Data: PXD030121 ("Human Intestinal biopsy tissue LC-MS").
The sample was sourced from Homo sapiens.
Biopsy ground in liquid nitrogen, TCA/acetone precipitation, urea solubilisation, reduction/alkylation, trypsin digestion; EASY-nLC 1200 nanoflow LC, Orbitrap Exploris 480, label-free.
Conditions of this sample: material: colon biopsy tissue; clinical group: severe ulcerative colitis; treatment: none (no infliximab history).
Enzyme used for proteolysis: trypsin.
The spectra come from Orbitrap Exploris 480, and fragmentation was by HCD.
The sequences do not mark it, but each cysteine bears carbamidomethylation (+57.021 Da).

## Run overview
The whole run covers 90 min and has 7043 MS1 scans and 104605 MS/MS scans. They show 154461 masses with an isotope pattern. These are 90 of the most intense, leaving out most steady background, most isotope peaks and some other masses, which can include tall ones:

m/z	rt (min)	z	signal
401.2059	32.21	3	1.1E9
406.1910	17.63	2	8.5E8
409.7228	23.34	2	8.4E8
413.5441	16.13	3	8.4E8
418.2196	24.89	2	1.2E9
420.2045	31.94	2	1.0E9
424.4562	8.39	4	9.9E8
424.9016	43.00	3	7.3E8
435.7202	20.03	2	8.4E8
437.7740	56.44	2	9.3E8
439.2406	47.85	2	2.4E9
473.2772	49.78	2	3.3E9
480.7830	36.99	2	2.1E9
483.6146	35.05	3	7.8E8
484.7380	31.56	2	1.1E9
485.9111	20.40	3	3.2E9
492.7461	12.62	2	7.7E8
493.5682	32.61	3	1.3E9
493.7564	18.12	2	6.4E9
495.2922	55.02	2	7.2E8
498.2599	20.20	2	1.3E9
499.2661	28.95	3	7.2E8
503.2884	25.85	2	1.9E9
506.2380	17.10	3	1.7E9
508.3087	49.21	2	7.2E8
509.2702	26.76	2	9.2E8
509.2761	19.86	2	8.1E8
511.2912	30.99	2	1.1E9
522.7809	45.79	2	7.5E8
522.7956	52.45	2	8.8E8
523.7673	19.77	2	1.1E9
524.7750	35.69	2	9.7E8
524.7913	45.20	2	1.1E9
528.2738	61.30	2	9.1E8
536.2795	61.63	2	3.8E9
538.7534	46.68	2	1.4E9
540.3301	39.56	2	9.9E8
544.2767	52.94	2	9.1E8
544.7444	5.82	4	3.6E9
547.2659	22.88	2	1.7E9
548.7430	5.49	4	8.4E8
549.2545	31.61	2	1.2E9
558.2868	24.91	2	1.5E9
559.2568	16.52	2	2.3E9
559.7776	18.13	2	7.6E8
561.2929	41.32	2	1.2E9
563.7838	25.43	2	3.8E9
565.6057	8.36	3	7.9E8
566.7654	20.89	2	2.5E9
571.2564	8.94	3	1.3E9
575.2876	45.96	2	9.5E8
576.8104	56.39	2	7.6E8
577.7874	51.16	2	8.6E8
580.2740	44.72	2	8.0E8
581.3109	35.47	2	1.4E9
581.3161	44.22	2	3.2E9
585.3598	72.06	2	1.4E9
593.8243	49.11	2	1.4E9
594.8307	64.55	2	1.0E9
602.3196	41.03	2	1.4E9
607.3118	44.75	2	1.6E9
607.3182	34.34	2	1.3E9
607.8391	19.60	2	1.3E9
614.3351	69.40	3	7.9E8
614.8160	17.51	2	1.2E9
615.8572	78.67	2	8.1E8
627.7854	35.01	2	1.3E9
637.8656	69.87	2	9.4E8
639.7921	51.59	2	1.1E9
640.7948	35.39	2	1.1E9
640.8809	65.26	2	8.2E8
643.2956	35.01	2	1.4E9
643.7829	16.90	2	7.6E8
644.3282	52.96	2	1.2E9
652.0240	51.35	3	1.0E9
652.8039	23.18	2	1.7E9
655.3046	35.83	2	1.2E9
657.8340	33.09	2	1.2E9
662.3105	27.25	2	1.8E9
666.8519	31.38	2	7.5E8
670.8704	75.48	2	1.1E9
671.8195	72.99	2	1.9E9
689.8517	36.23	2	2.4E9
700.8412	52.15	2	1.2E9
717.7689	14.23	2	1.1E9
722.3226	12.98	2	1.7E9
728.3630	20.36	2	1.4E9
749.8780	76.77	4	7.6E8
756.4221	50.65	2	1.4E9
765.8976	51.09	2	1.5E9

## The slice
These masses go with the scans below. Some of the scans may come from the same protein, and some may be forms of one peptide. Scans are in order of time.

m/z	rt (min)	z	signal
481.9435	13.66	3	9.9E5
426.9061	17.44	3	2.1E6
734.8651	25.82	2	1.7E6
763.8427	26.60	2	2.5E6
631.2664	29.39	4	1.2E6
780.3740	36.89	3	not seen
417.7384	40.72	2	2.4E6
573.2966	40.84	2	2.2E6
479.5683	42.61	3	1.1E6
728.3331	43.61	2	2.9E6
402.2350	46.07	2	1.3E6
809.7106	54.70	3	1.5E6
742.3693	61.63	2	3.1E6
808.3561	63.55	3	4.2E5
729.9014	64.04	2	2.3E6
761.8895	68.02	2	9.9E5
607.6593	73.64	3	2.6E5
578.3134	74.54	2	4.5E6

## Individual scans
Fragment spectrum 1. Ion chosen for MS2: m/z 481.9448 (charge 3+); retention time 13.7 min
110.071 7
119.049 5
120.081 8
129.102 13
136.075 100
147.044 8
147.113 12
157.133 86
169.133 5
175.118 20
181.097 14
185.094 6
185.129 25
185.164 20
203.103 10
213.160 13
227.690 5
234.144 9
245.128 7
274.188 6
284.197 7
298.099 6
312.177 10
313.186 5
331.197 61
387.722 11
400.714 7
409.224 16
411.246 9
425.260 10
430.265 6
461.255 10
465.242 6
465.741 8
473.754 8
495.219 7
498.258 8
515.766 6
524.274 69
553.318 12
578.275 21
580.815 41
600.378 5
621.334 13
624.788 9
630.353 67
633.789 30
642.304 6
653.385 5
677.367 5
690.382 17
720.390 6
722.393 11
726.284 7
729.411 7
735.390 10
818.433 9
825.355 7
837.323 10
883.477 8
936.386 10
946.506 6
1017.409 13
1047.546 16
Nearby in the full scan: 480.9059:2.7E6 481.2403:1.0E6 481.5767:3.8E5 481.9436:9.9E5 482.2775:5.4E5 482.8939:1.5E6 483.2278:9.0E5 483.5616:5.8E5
Candidate sequences:
#1 AIVITQQHQIHR	firm, 99%
From: Nuclear receptor coactivator 5 (NCOA5, Q9HCD5)
Peak labels: [(110.071, "imm(H)"), (157.133, "a2"), (175.118, "y1"), (185.129, "b2"), (185.164, "int IV-CO"), (213.160, "int IV"), (284.197, "b3"), (312.177, "y2"), (425.260, "y3"), (465.242, "y7-NH3++"), (473.754, "y7++"), (515.766, "y8-NH3++"), (524.274, "y8++"), (553.318, "y4"), (580.815, "y9++"), (621.334, "y10-H2O++"), (630.353, "y10++"), (690.382, "y5"), (818.433, "y6"), (946.506, "y7"), (1047.546, "y8")]

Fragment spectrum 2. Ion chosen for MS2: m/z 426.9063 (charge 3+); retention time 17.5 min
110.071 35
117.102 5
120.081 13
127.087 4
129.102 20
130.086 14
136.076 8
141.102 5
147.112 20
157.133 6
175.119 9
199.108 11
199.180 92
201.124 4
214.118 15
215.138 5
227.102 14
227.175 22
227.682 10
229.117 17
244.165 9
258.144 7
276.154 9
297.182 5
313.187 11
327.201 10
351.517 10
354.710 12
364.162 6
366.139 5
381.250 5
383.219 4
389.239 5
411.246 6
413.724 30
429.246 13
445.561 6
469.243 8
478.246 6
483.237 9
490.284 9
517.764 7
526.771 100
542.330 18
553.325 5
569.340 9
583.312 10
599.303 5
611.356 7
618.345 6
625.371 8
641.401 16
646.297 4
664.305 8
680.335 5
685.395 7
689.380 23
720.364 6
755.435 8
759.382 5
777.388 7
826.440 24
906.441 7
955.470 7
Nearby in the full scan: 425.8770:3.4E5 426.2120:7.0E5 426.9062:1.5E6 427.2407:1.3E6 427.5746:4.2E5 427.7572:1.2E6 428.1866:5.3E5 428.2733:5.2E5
Candidate sequences:
#1 LLPEHAQTLEK	firm, 99%
From: 40-kDa huntingtin-associated protein (F8A1, P23610)
Peak labels: [(110.071, "imm(H)"), (129.102, "y1-H2O"), (130.086, "y1-NH3"), (147.112, "y1"), (199.108, "int PE-CO"), (199.180, "a2"), (215.138, "int TL"), (227.102, "int PE"), (227.175, "b2"), (258.144, "y2-H2O"), (276.154, "y2"), (351.517, "y9+++"), (364.162, "int PEH"), (389.239, "y3"), (413.724, "y7++"), (469.243, "y8-H2O++"), (478.246, "y8++"), (490.284, "y4"), (517.764, "y9-H2O++"), (526.771, "y9++"), (583.312, "y10++"), (618.345, "y5"), (664.305, "int PEHAQT"), (689.380, "y6"), (826.440, "y7")]

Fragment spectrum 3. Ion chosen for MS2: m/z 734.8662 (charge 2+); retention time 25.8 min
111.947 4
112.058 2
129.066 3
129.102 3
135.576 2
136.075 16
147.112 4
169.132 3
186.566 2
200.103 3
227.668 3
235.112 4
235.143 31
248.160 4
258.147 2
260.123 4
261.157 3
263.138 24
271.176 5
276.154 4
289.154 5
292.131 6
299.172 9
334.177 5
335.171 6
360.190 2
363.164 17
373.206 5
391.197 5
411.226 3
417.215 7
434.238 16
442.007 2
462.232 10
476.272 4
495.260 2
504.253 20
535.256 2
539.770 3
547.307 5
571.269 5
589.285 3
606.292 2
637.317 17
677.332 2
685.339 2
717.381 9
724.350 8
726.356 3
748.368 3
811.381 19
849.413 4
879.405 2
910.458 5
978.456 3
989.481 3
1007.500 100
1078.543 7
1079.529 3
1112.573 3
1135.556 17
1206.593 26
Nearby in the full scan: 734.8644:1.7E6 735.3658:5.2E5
Candidate sequences:
#1 VYAGAPVSSPEYTK	firm, 99%
From: Ubiquitin-conjugating enzyme E2 K (UBE2K, P61086)
Peak labels: [(129.066, "int AG"), (129.102, "y1-H2O"), (136.075, "imm(Y)"), (147.112, "y1"), (200.103, "int AGA"), (235.143, "a2"), (248.160, "y2"), (263.138, "b2"), (292.131, "int YAG"), (334.177, "b3"), (363.164, "int YAGA"), (391.197, "b4"), (411.226, "y3"), (434.238, "a5"), (462.232, "b5"), (495.260, "y9-H2O++"), (504.253, "y9++"), (539.770, "y10++"), (637.317, "y5"), (685.339, "y13++"), (724.350, "y6"), (726.356, "precursor-NH3++"), (811.381, "y7"), (910.458, "y8"), (989.481, "y9-H2O"), (1007.500, "y9"), (1078.543, "y10"), (1135.556, "y11"), (1206.593, "y12")]

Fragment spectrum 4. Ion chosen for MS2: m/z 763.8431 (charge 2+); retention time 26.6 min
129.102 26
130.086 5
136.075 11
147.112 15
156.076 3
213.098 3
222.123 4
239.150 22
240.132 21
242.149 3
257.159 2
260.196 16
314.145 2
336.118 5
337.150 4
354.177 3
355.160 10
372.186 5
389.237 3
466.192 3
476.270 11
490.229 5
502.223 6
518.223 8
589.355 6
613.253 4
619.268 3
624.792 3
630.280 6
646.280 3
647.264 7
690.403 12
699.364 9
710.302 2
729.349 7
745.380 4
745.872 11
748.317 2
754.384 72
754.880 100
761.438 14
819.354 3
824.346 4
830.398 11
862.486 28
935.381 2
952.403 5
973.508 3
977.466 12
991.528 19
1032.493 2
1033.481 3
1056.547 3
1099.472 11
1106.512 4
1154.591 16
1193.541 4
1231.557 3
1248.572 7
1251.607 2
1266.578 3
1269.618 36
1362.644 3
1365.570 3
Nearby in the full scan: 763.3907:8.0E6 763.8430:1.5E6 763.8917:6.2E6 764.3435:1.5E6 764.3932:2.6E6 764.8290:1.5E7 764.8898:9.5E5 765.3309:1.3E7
Candidate sequences:
#1 ADLQFQNSSEMEK	good, 90%
From: C-type lectin domain family 12 member A (CLEC12A, Q5QGZ9)
Peak labels: [(129.102, "y1-H2O"), (130.086, "y1-NH3"), (147.112, "y1"), (518.223, "y4-H2O"), (710.302, "y6"), (824.346, "y7"), (935.381, "y8-NH3"), (952.403, "y8"), (1099.472, "y9")]

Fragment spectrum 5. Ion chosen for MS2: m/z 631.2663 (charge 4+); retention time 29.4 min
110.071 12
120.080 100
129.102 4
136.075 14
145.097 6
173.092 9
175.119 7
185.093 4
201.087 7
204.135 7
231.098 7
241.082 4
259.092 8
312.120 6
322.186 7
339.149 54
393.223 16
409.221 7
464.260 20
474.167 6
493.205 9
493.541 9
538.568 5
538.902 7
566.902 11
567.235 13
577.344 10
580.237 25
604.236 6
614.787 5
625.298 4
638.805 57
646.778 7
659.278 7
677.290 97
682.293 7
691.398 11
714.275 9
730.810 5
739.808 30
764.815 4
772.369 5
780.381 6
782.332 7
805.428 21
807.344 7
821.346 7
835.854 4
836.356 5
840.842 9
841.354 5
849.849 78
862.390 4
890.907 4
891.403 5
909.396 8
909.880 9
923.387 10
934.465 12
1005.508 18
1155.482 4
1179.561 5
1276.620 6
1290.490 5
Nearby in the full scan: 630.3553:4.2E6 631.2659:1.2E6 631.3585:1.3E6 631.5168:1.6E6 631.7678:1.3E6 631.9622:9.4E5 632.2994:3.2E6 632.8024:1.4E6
Candidate sequences: unidentified

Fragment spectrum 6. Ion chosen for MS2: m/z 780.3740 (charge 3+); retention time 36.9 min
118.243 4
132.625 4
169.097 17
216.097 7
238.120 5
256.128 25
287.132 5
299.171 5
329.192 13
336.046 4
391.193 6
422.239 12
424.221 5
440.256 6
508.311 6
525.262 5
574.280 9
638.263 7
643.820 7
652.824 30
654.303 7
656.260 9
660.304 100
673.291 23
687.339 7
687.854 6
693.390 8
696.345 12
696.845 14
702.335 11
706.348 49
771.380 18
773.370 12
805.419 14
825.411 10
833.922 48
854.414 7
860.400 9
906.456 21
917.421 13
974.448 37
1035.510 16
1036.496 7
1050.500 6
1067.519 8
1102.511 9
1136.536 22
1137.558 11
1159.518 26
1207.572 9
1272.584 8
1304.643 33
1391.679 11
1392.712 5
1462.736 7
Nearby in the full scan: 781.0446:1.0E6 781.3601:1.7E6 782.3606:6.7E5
Candidate sequences:
#1 SQASGNQPPSILGQGGSAQNMGPR	firm, 99%
From: Nuclear receptor coactivator 5 (NCOA5, Q9HCD5)
Peak labels: [(216.097, "b2"), (287.132, "b3"), (299.171, "int LGQ"), (329.192, "y3"), (508.311, "int PPSIL"), (574.280, "y5"), (656.260, "b7-NH3"), (673.291, "b7"), (702.335, "y6"), (773.370, "y7"), (825.411, "y17-NH3++"), (833.922, "y17++"), (860.400, "y8"), (917.421, "y9"), (974.448, "y10"), (1050.500, "b11-NH3"), (1067.519, "b11"), (1102.511, "y11"), (1159.518, "y12")]

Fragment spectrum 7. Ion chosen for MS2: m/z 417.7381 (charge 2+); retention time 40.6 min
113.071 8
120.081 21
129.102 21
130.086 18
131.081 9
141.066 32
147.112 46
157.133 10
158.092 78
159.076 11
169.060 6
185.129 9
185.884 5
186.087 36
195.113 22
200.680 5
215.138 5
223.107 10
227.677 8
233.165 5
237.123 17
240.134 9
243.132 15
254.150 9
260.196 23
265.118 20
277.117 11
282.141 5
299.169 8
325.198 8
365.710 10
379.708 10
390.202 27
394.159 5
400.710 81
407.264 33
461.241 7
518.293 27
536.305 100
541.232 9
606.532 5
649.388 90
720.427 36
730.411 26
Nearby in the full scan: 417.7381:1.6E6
Candidate sequences:
#1 NALEFIK	firm, 99%
From: C-type lectin domain family 12 member A (CLEC12A, Q5QGZ9)
Peak labels: [(120.081, "imm(F)"), (129.102, "y1-H2O"), (130.086, "y1-NH3"), (147.112, "y1"), (157.133, "int AL-CO"), (158.092, "a2"), (169.060, "b2-NH3"), (185.129, "int AL"), (186.087, "b2"), (215.138, "int LE-CO"), (243.132, "int LE"), (260.196, "y2"), (277.117, "int EF"), (282.141, "b3-NH3"), (299.169, "b3"), (325.198, "y5++"), (390.202, "int LEF"), (407.264, "y3"), (461.241, "int ALEF"), (518.293, "y4-H2O"), (536.305, "y4"), (649.388, "y5"), (720.427, "y6")]

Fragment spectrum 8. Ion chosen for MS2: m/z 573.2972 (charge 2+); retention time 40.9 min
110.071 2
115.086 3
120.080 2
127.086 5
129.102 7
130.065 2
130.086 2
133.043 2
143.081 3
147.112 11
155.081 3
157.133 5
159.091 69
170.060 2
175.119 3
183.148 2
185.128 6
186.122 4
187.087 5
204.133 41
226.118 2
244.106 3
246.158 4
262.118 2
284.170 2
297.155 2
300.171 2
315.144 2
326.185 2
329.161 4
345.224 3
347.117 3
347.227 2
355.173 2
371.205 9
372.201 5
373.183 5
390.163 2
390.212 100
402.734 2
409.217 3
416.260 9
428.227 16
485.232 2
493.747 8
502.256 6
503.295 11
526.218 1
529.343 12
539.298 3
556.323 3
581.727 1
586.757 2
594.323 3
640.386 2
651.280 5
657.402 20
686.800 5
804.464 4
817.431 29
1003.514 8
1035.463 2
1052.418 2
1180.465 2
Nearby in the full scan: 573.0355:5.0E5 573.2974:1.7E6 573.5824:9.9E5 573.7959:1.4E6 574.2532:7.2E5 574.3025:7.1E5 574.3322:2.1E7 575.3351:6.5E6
Candidate sequences:
#1 AAWCQLAVAR	firm, 99%
From: 40-kDa huntingtin-associated protein (F8A1, P23610)
Peak labels: [(115.086, "a2"), (133.043, "imm(C(cam))"), (143.081, "b2"), (159.091, "imm(W)"), (175.119, "y1"), (246.158, "y2"), (329.161, "b3"), (345.224, "y3"), (409.217, "y7++"), (416.260, "y4"), (493.747, "y8-NH3++"), (502.256, "y8++"), (529.343, "y5"), (640.386, "y6-NH3"), (657.402, "y6"), (817.431, "y7"), (1003.514, "y8")]

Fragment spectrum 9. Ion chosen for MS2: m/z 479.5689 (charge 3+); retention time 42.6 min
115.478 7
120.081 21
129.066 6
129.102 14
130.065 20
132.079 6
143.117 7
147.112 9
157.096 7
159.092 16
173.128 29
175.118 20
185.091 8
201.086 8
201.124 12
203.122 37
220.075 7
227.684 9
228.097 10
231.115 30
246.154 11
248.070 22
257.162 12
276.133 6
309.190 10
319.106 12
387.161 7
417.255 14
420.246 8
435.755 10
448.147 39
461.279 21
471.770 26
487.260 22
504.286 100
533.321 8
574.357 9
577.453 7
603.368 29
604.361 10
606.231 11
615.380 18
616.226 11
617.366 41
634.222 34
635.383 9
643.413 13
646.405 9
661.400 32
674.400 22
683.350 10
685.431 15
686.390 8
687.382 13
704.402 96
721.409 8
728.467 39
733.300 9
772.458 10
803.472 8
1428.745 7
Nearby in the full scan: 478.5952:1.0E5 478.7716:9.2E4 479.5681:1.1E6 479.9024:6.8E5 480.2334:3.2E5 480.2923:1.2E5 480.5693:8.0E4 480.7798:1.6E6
Candidate sequences:
#1 SCAEWVSLSK(carb)AR	good, 90%
From: ATP synthase peripheral stalk subunit d, mitochondrial (ATP5PD, O75947)
Peak labels: [(159.092, "imm(W)"), (173.128, "int SL-CO"), (175.118, "y1"), (201.086, "int AE"), (201.124, "int SL"), (220.075, "a2"), (246.154, "y2"), (248.070, "b2"), (309.190, "y5++"), (319.106, "b3"), (417.255, "y3"), (448.147, "b4"), (487.260, "y4-NH3"), (504.286, "y4"), (606.231, "a5"), (616.226, "b5-H2O"), (617.366, "y5"), (634.222, "b5"), (686.390, "y6-H2O"), (687.382, "y6-NH3"), (704.402, "y6"), (733.300, "b6"), (803.472, "y7")]

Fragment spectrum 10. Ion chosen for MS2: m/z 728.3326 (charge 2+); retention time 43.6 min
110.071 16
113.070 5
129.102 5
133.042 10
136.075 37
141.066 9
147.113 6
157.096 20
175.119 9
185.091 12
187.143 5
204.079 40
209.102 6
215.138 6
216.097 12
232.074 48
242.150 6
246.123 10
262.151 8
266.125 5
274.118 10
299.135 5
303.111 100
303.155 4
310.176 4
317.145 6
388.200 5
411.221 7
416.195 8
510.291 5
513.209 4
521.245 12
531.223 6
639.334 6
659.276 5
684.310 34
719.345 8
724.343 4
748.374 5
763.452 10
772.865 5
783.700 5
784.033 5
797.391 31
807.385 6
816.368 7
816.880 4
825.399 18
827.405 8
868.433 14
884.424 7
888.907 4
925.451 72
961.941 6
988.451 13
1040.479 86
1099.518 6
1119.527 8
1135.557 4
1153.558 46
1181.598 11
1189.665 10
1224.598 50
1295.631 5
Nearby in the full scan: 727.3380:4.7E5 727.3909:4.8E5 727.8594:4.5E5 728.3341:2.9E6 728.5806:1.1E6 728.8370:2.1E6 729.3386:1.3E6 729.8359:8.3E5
Candidate sequences:
#1 CAALDGAIYCVSR	good, 90%
From: Kelch repeat and BTB domain-containing protein 11 (KBTBD11, O94819)
Peak labels: [(133.042, "a1"), (136.075, "imm(Y)"), (175.119, "y1"), (204.079, "a2"), (232.074, "b2"), (242.150, "int GAI"), (262.151, "y2"), (303.111, "b3"), (388.200, "a4"), (416.195, "b4"), (513.209, "b5-H2O"), (521.245, "y4"), (531.223, "b5"), (659.276, "b7"), (684.310, "y5"), (797.391, "y6"), (868.433, "y7"), (925.451, "y8"), (1040.479, "y9"), (1135.557, "y10-H2O"), (1153.558, "y10"), (1224.598, "y11"), (1295.631, "y12")]

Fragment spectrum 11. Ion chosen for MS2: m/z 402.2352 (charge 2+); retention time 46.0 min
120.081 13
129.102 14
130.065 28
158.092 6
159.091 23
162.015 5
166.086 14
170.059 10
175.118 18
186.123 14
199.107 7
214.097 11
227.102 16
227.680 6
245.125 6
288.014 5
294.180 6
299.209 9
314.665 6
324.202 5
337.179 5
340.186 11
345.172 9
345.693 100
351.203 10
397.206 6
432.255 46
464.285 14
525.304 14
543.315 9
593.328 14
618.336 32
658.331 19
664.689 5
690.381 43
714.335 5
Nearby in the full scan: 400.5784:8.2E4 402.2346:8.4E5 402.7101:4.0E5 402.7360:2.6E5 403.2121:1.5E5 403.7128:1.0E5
Candidate sequences:
#1 IPEIGKF	firm, 99%
From: C-type lectin domain family 12 member A (CLEC12A, Q5QGZ9)
Peak labels: [(120.081, "imm(F)"), (166.086, "y1"), (186.123, "int GK"), (199.107, "int PE-CO"), (227.102, "int PE"), (294.180, "y2"), (299.209, "int IGK"), (337.179, "y6-NH3++"), (340.186, "b3"), (345.693, "y6++"), (351.203, "y3"), (397.206, "int PEIG"), (464.285, "y4"), (525.304, "int PEIGK"), (593.328, "y5"), (690.381, "y6")]

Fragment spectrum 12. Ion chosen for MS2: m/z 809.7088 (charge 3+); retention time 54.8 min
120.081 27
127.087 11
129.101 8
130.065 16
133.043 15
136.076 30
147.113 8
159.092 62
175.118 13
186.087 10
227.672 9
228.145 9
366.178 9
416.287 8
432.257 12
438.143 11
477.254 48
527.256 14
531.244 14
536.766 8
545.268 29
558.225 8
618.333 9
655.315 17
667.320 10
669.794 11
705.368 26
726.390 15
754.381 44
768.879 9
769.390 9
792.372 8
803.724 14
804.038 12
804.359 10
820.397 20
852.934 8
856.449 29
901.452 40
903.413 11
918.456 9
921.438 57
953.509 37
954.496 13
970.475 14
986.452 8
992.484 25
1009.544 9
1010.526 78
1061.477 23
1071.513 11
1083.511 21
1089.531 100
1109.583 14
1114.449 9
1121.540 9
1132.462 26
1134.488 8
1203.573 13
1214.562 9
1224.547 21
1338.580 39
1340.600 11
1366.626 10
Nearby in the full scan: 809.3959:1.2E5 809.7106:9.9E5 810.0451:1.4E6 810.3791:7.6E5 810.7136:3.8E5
Candidate sequences:
#1 ARPSDQVFCYNPATDSWSAVR	firm, 99%
From: Kelch repeat and BTB domain-containing protein 11 (KBTBD11, O94819)
Peak labels: [(120.081, "imm(F)"), (133.043, "imm(C(cam))"), (136.076, "imm(Y)"), (159.092, "imm(W)"), (175.118, "y1"), (228.145, "b2"), (432.257, "y4"), (438.143, "int CYN"), (527.256, "b5"), (531.244, "b9++"), (545.268, "y10++"), (618.333, "y5"), (655.315, "b6"), (669.794, "b11++"), (705.368, "y6"), (726.390, "a7"), (754.381, "b7"), (804.038, "precursor-NH3+++"), (804.359, "b14++"), (820.397, "y7"), (901.452, "b8"), (921.438, "y8"), (992.484, "y9"), (1061.477, "b9"), (1071.513, "y10-H2O"), (1089.531, "y10"), (1203.573, "y11"), (1224.547, "b10"), (1338.580, "b11"), (1366.626, "y12")]

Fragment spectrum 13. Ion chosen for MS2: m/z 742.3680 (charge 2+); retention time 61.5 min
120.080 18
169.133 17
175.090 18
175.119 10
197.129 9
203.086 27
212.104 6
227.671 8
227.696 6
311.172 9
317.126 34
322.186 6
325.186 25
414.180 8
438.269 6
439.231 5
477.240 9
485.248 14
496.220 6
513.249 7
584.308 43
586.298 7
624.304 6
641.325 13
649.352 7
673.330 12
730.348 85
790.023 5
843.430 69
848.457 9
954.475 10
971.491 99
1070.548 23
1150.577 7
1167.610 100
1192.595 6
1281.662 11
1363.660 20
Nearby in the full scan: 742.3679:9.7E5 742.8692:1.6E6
Candidate sequences:
#1 MANPVQLGSTYFR	firm, 99%
From: C-type lectin domain family 12 member A (CLEC12A, Q5QGZ9)
Peak labels: [(120.080, "imm(F)"), (169.133, "int PV-CO"), (175.090, "a2"), (175.119, "y1"), (197.129, "int PV"), (203.086, "b2"), (212.104, "int NP"), (311.172, "int NPV"), (317.126, "b3"), (322.186, "y2"), (325.186, "int PVQ"), (414.180, "b4"), (438.269, "int PVQL"), (439.231, "int NPVQ"), (477.240, "y8-H2O++"), (485.248, "y3"), (496.220, "b5-NH3"), (513.249, "b5"), (584.308, "y10++"), (586.298, "y4"), (641.325, "y11++"), (673.330, "y5"), (730.348, "y6"), (843.430, "y7"), (954.475, "y8-NH3"), (971.491, "y8"), (1070.548, "y9"), (1150.577, "y10-NH3"), (1167.610, "y10"), (1281.662, "y11")]

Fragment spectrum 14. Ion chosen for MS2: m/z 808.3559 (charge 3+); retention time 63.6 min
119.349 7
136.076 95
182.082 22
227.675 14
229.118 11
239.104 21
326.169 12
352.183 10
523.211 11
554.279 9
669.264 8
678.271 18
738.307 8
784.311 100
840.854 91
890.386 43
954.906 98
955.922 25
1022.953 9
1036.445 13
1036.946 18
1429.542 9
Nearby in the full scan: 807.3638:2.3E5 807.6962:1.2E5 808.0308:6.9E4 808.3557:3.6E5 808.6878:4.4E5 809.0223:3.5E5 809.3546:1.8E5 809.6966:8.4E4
Candidate sequences:
#1 HGEGGHYHYDTTPDIVEYLGY	good, 90%
From: Ester hydrolase C11orf54 (C11orf54, Q9H0W9)
Peak labels: [(136.076, "imm(Y)"), (182.082, "y1"), (229.118, "int DI"), (239.104, "y2"), (326.169, "int PDI"), (352.183, "y3"), (554.279, "int PDIVE"), (669.264, "b12-H2O++"), (678.271, "b12++"), (738.307, "b7"), (784.311, "b14++"), (840.854, "b15++"), (890.386, "b16++"), (954.906, "b17++"), (1036.445, "b18++"), (1036.946, "b18++ isotope")]

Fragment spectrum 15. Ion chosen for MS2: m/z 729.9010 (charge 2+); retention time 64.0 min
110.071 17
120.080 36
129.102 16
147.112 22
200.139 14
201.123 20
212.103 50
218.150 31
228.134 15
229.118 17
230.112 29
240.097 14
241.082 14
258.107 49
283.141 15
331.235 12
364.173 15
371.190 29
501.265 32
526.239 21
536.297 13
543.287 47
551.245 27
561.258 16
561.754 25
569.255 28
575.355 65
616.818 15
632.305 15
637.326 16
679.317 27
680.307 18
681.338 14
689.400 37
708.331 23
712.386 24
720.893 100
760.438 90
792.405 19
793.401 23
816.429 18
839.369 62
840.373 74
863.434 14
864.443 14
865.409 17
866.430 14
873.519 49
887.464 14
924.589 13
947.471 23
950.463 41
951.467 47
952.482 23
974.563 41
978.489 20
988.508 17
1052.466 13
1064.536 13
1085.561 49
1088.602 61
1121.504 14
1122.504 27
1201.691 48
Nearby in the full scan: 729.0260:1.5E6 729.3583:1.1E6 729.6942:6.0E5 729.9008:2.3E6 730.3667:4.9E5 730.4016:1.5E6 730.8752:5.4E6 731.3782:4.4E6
Candidate sequences:
#1 QELNTLANPFLAK	firm, 99%
From: Alpha-hemoglobin-stabilizing protein (AHSP, Q9NZD4)
Peak labels: [(120.080, "imm(F)"), (129.102, "y1-H2O"), (147.112, "y1"), (200.139, "y2-H2O"), (201.123, "y2-NH3"), (212.103, "int NP"), (218.150, "y2"), (228.134, "int LN"), (230.112, "a2"), (240.097, "b2-H2O"), (241.082, "b2-NH3"), (258.107, "b2"), (283.141, "int ANP"), (331.235, "y3"), (371.190, "b3"), (536.297, "y10-NH3++"), (569.255, "b5-NH3"), (575.355, "y5"), (689.400, "y6"), (720.893, "precursor-H2O++"), (760.438, "y7"), (866.430, "b8-H2O"), (873.519, "y8"), (974.563, "y9"), (1088.602, "y10"), (1201.691, "y11")]
Another precursor seems to contribute: EVFPTAALMPGAEK, 2+, precursor 730.88. Ions: b2 229.118, y5 501.265, y6 632.305, y8 816.429, y9 887.464, y10 988.508, y11 1085.561

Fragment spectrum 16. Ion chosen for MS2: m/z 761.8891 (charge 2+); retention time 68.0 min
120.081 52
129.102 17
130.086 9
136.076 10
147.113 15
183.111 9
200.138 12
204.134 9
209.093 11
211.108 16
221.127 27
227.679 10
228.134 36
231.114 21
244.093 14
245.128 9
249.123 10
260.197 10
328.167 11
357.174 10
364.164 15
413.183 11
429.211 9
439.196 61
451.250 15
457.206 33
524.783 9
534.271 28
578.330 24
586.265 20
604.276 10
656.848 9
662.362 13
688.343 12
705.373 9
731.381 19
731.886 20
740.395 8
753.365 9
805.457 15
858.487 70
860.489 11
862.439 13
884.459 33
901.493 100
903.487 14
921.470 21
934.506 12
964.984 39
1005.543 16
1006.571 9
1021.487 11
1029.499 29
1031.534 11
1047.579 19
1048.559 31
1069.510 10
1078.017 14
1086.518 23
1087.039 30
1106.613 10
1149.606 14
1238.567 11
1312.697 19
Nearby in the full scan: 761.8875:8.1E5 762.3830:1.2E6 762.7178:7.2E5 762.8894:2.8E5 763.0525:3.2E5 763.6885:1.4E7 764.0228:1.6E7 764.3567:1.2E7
Candidate sequences:
#1 EPFTFPVK(carb)GICGK	good, 90%
From: Ester hydrolase C11orf54 (C11orf54, Q9H0W9)
Peak labels: [(120.081, "imm(F)"), (129.102, "y1-H2O"), (130.086, "y1-NH3"), (147.113, "y1"), (204.134, "y2"), (209.093, "b2-H2O"), (364.164, "y3"), (451.250, "y8++"), (457.206, "b4-H2O"), (524.783, "y9++"), (534.271, "y5"), (604.276, "b5-H2O"), (688.343, "y6-NH3"), (705.373, "y6"), (884.459, "y8-NH3"), (901.493, "y8"), (1029.499, "b9-NH3"), (1031.534, "y9-NH3"), (1048.559, "y9"), (1149.606, "y10")]

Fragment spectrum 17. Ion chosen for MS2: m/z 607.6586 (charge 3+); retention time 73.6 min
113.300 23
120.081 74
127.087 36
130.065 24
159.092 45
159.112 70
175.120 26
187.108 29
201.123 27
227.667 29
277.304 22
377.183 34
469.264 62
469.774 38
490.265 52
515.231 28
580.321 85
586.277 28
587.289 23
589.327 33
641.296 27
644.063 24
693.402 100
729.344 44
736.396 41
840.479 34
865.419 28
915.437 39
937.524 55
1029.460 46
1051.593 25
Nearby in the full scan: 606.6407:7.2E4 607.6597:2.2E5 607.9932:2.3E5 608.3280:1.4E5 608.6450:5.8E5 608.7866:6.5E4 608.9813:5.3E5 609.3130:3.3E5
Candidate sequences:
#1 QELNTLANPFLAK(carb)YR	tentative, 40%
From: Alpha-hemoglobin-stabilizing protein (AHSP, Q9NZD4), if the peptide is right
Peak labels: [(120.081, "imm(F)"), (175.120, "y1"), (469.264, "y7++"), (580.321, "y4"), (586.277, "b5"), (693.402, "y5"), (840.479, "y6"), (937.524, "y7")]

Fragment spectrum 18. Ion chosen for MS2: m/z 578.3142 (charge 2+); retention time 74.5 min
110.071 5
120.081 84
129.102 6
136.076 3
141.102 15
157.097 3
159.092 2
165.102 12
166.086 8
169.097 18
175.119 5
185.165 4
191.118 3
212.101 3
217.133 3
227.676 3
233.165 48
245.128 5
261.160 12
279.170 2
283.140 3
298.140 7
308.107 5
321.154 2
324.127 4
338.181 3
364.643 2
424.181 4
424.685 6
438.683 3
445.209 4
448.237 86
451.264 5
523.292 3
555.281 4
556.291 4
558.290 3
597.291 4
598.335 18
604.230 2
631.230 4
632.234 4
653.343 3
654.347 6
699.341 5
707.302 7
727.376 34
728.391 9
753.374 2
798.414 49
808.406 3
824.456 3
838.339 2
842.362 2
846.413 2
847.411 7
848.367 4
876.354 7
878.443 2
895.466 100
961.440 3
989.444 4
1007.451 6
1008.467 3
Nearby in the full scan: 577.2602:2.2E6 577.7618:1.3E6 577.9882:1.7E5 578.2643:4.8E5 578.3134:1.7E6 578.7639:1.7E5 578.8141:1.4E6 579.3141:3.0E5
Candidate sequences:
#1 FLPAEFLYR	firm, 99%
From: Ester hydrolase C11orf54 (C11orf54, Q9H0W9)
Peak labels: [(120.081, "imm(F)"), (136.076, "imm(Y)"), (141.102, "int PA-CO"), (169.097, "int PA"), (175.119, "y1"), (233.165, "a2"), (261.160, "b2"), (298.140, "int PAE"), (321.154, "y2-NH3"), (338.181, "y2"), (445.209, "int PAEF"), (448.237, "y7++"), (451.264, "y3"), (558.290, "b5"), (598.335, "y4"), (727.376, "y5"), (798.414, "y6"), (878.443, "y7-NH3"), (895.466, "y7")]

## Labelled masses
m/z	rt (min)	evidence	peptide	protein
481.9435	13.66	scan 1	AIVITQQHQIHR	NCOA5
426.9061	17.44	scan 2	LLPEHAQTLEK	F8A1
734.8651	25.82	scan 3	VYAGAPVSSPEYTK	UBE2K
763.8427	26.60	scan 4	ADLQFQNSSEMEK	CLEC12A
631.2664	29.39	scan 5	unknown	-
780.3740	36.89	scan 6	SQASGNQPPSILGQGGSAQNMGPR	NCOA5
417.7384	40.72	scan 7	NALEFIK	CLEC12A
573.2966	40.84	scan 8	AAWCQLAVAR	F8A1
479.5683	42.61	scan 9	SCAEWVSLSK(carb)AR	ATP5PD
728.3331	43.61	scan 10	CAALDGAIYCVSR	KBTBD11
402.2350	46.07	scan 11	IPEIGKF	CLEC12A
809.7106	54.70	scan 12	ARPSDQVFCYNPATDSWSAVR	KBTBD11
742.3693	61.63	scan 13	MANPVQLGSTYFR	CLEC12A
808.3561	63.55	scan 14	HGEGGHYHYDTTPDIVEYLGY	C11orf54
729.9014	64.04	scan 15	QELNTLANPFLAK	AHSP
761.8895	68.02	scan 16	EPFTFPVK(carb)GICGK	C11orf54
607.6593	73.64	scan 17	QELNTLANPFLAK(carb)YR (only a guess)	AHSP, if the peptide is right
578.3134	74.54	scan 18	FLPAEFLYR	C11orf54

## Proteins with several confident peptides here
- Scans 1 and 6: 2 peptides of Nuclear receptor coactivator 5 (NCOA5, Q9HCD5). These scans cover residues 253-264 and 477-500 of its 579 residues.
- Scans 2 and 8: 2 peptides of 40-kDa huntingtin-associated protein (F8A1, P23610). These scans cover residues 66-75 and 287-297 of its 371 residues.
- Scans 4, 7, 11 and 13: 4 peptides of C-type lectin domain family 12 member A (CLEC12A, Q5QGZ9). These scans cover residues 8-27, 175-181 and 251-263 of its 265 residues.
- Scans 10 and 12: 2 peptides of Kelch repeat and BTB domain-containing protein 11 (KBTBD11, O94819). These scans cover residues 376-396 and 555-567 of its 623 residues.
- Scans 14, 16 and 18: 3 peptides of Ester hydrolase C11orf54 (C11orf54, Q9H0W9). These scans cover residues 44-56 and 273-302 of its 315 residues.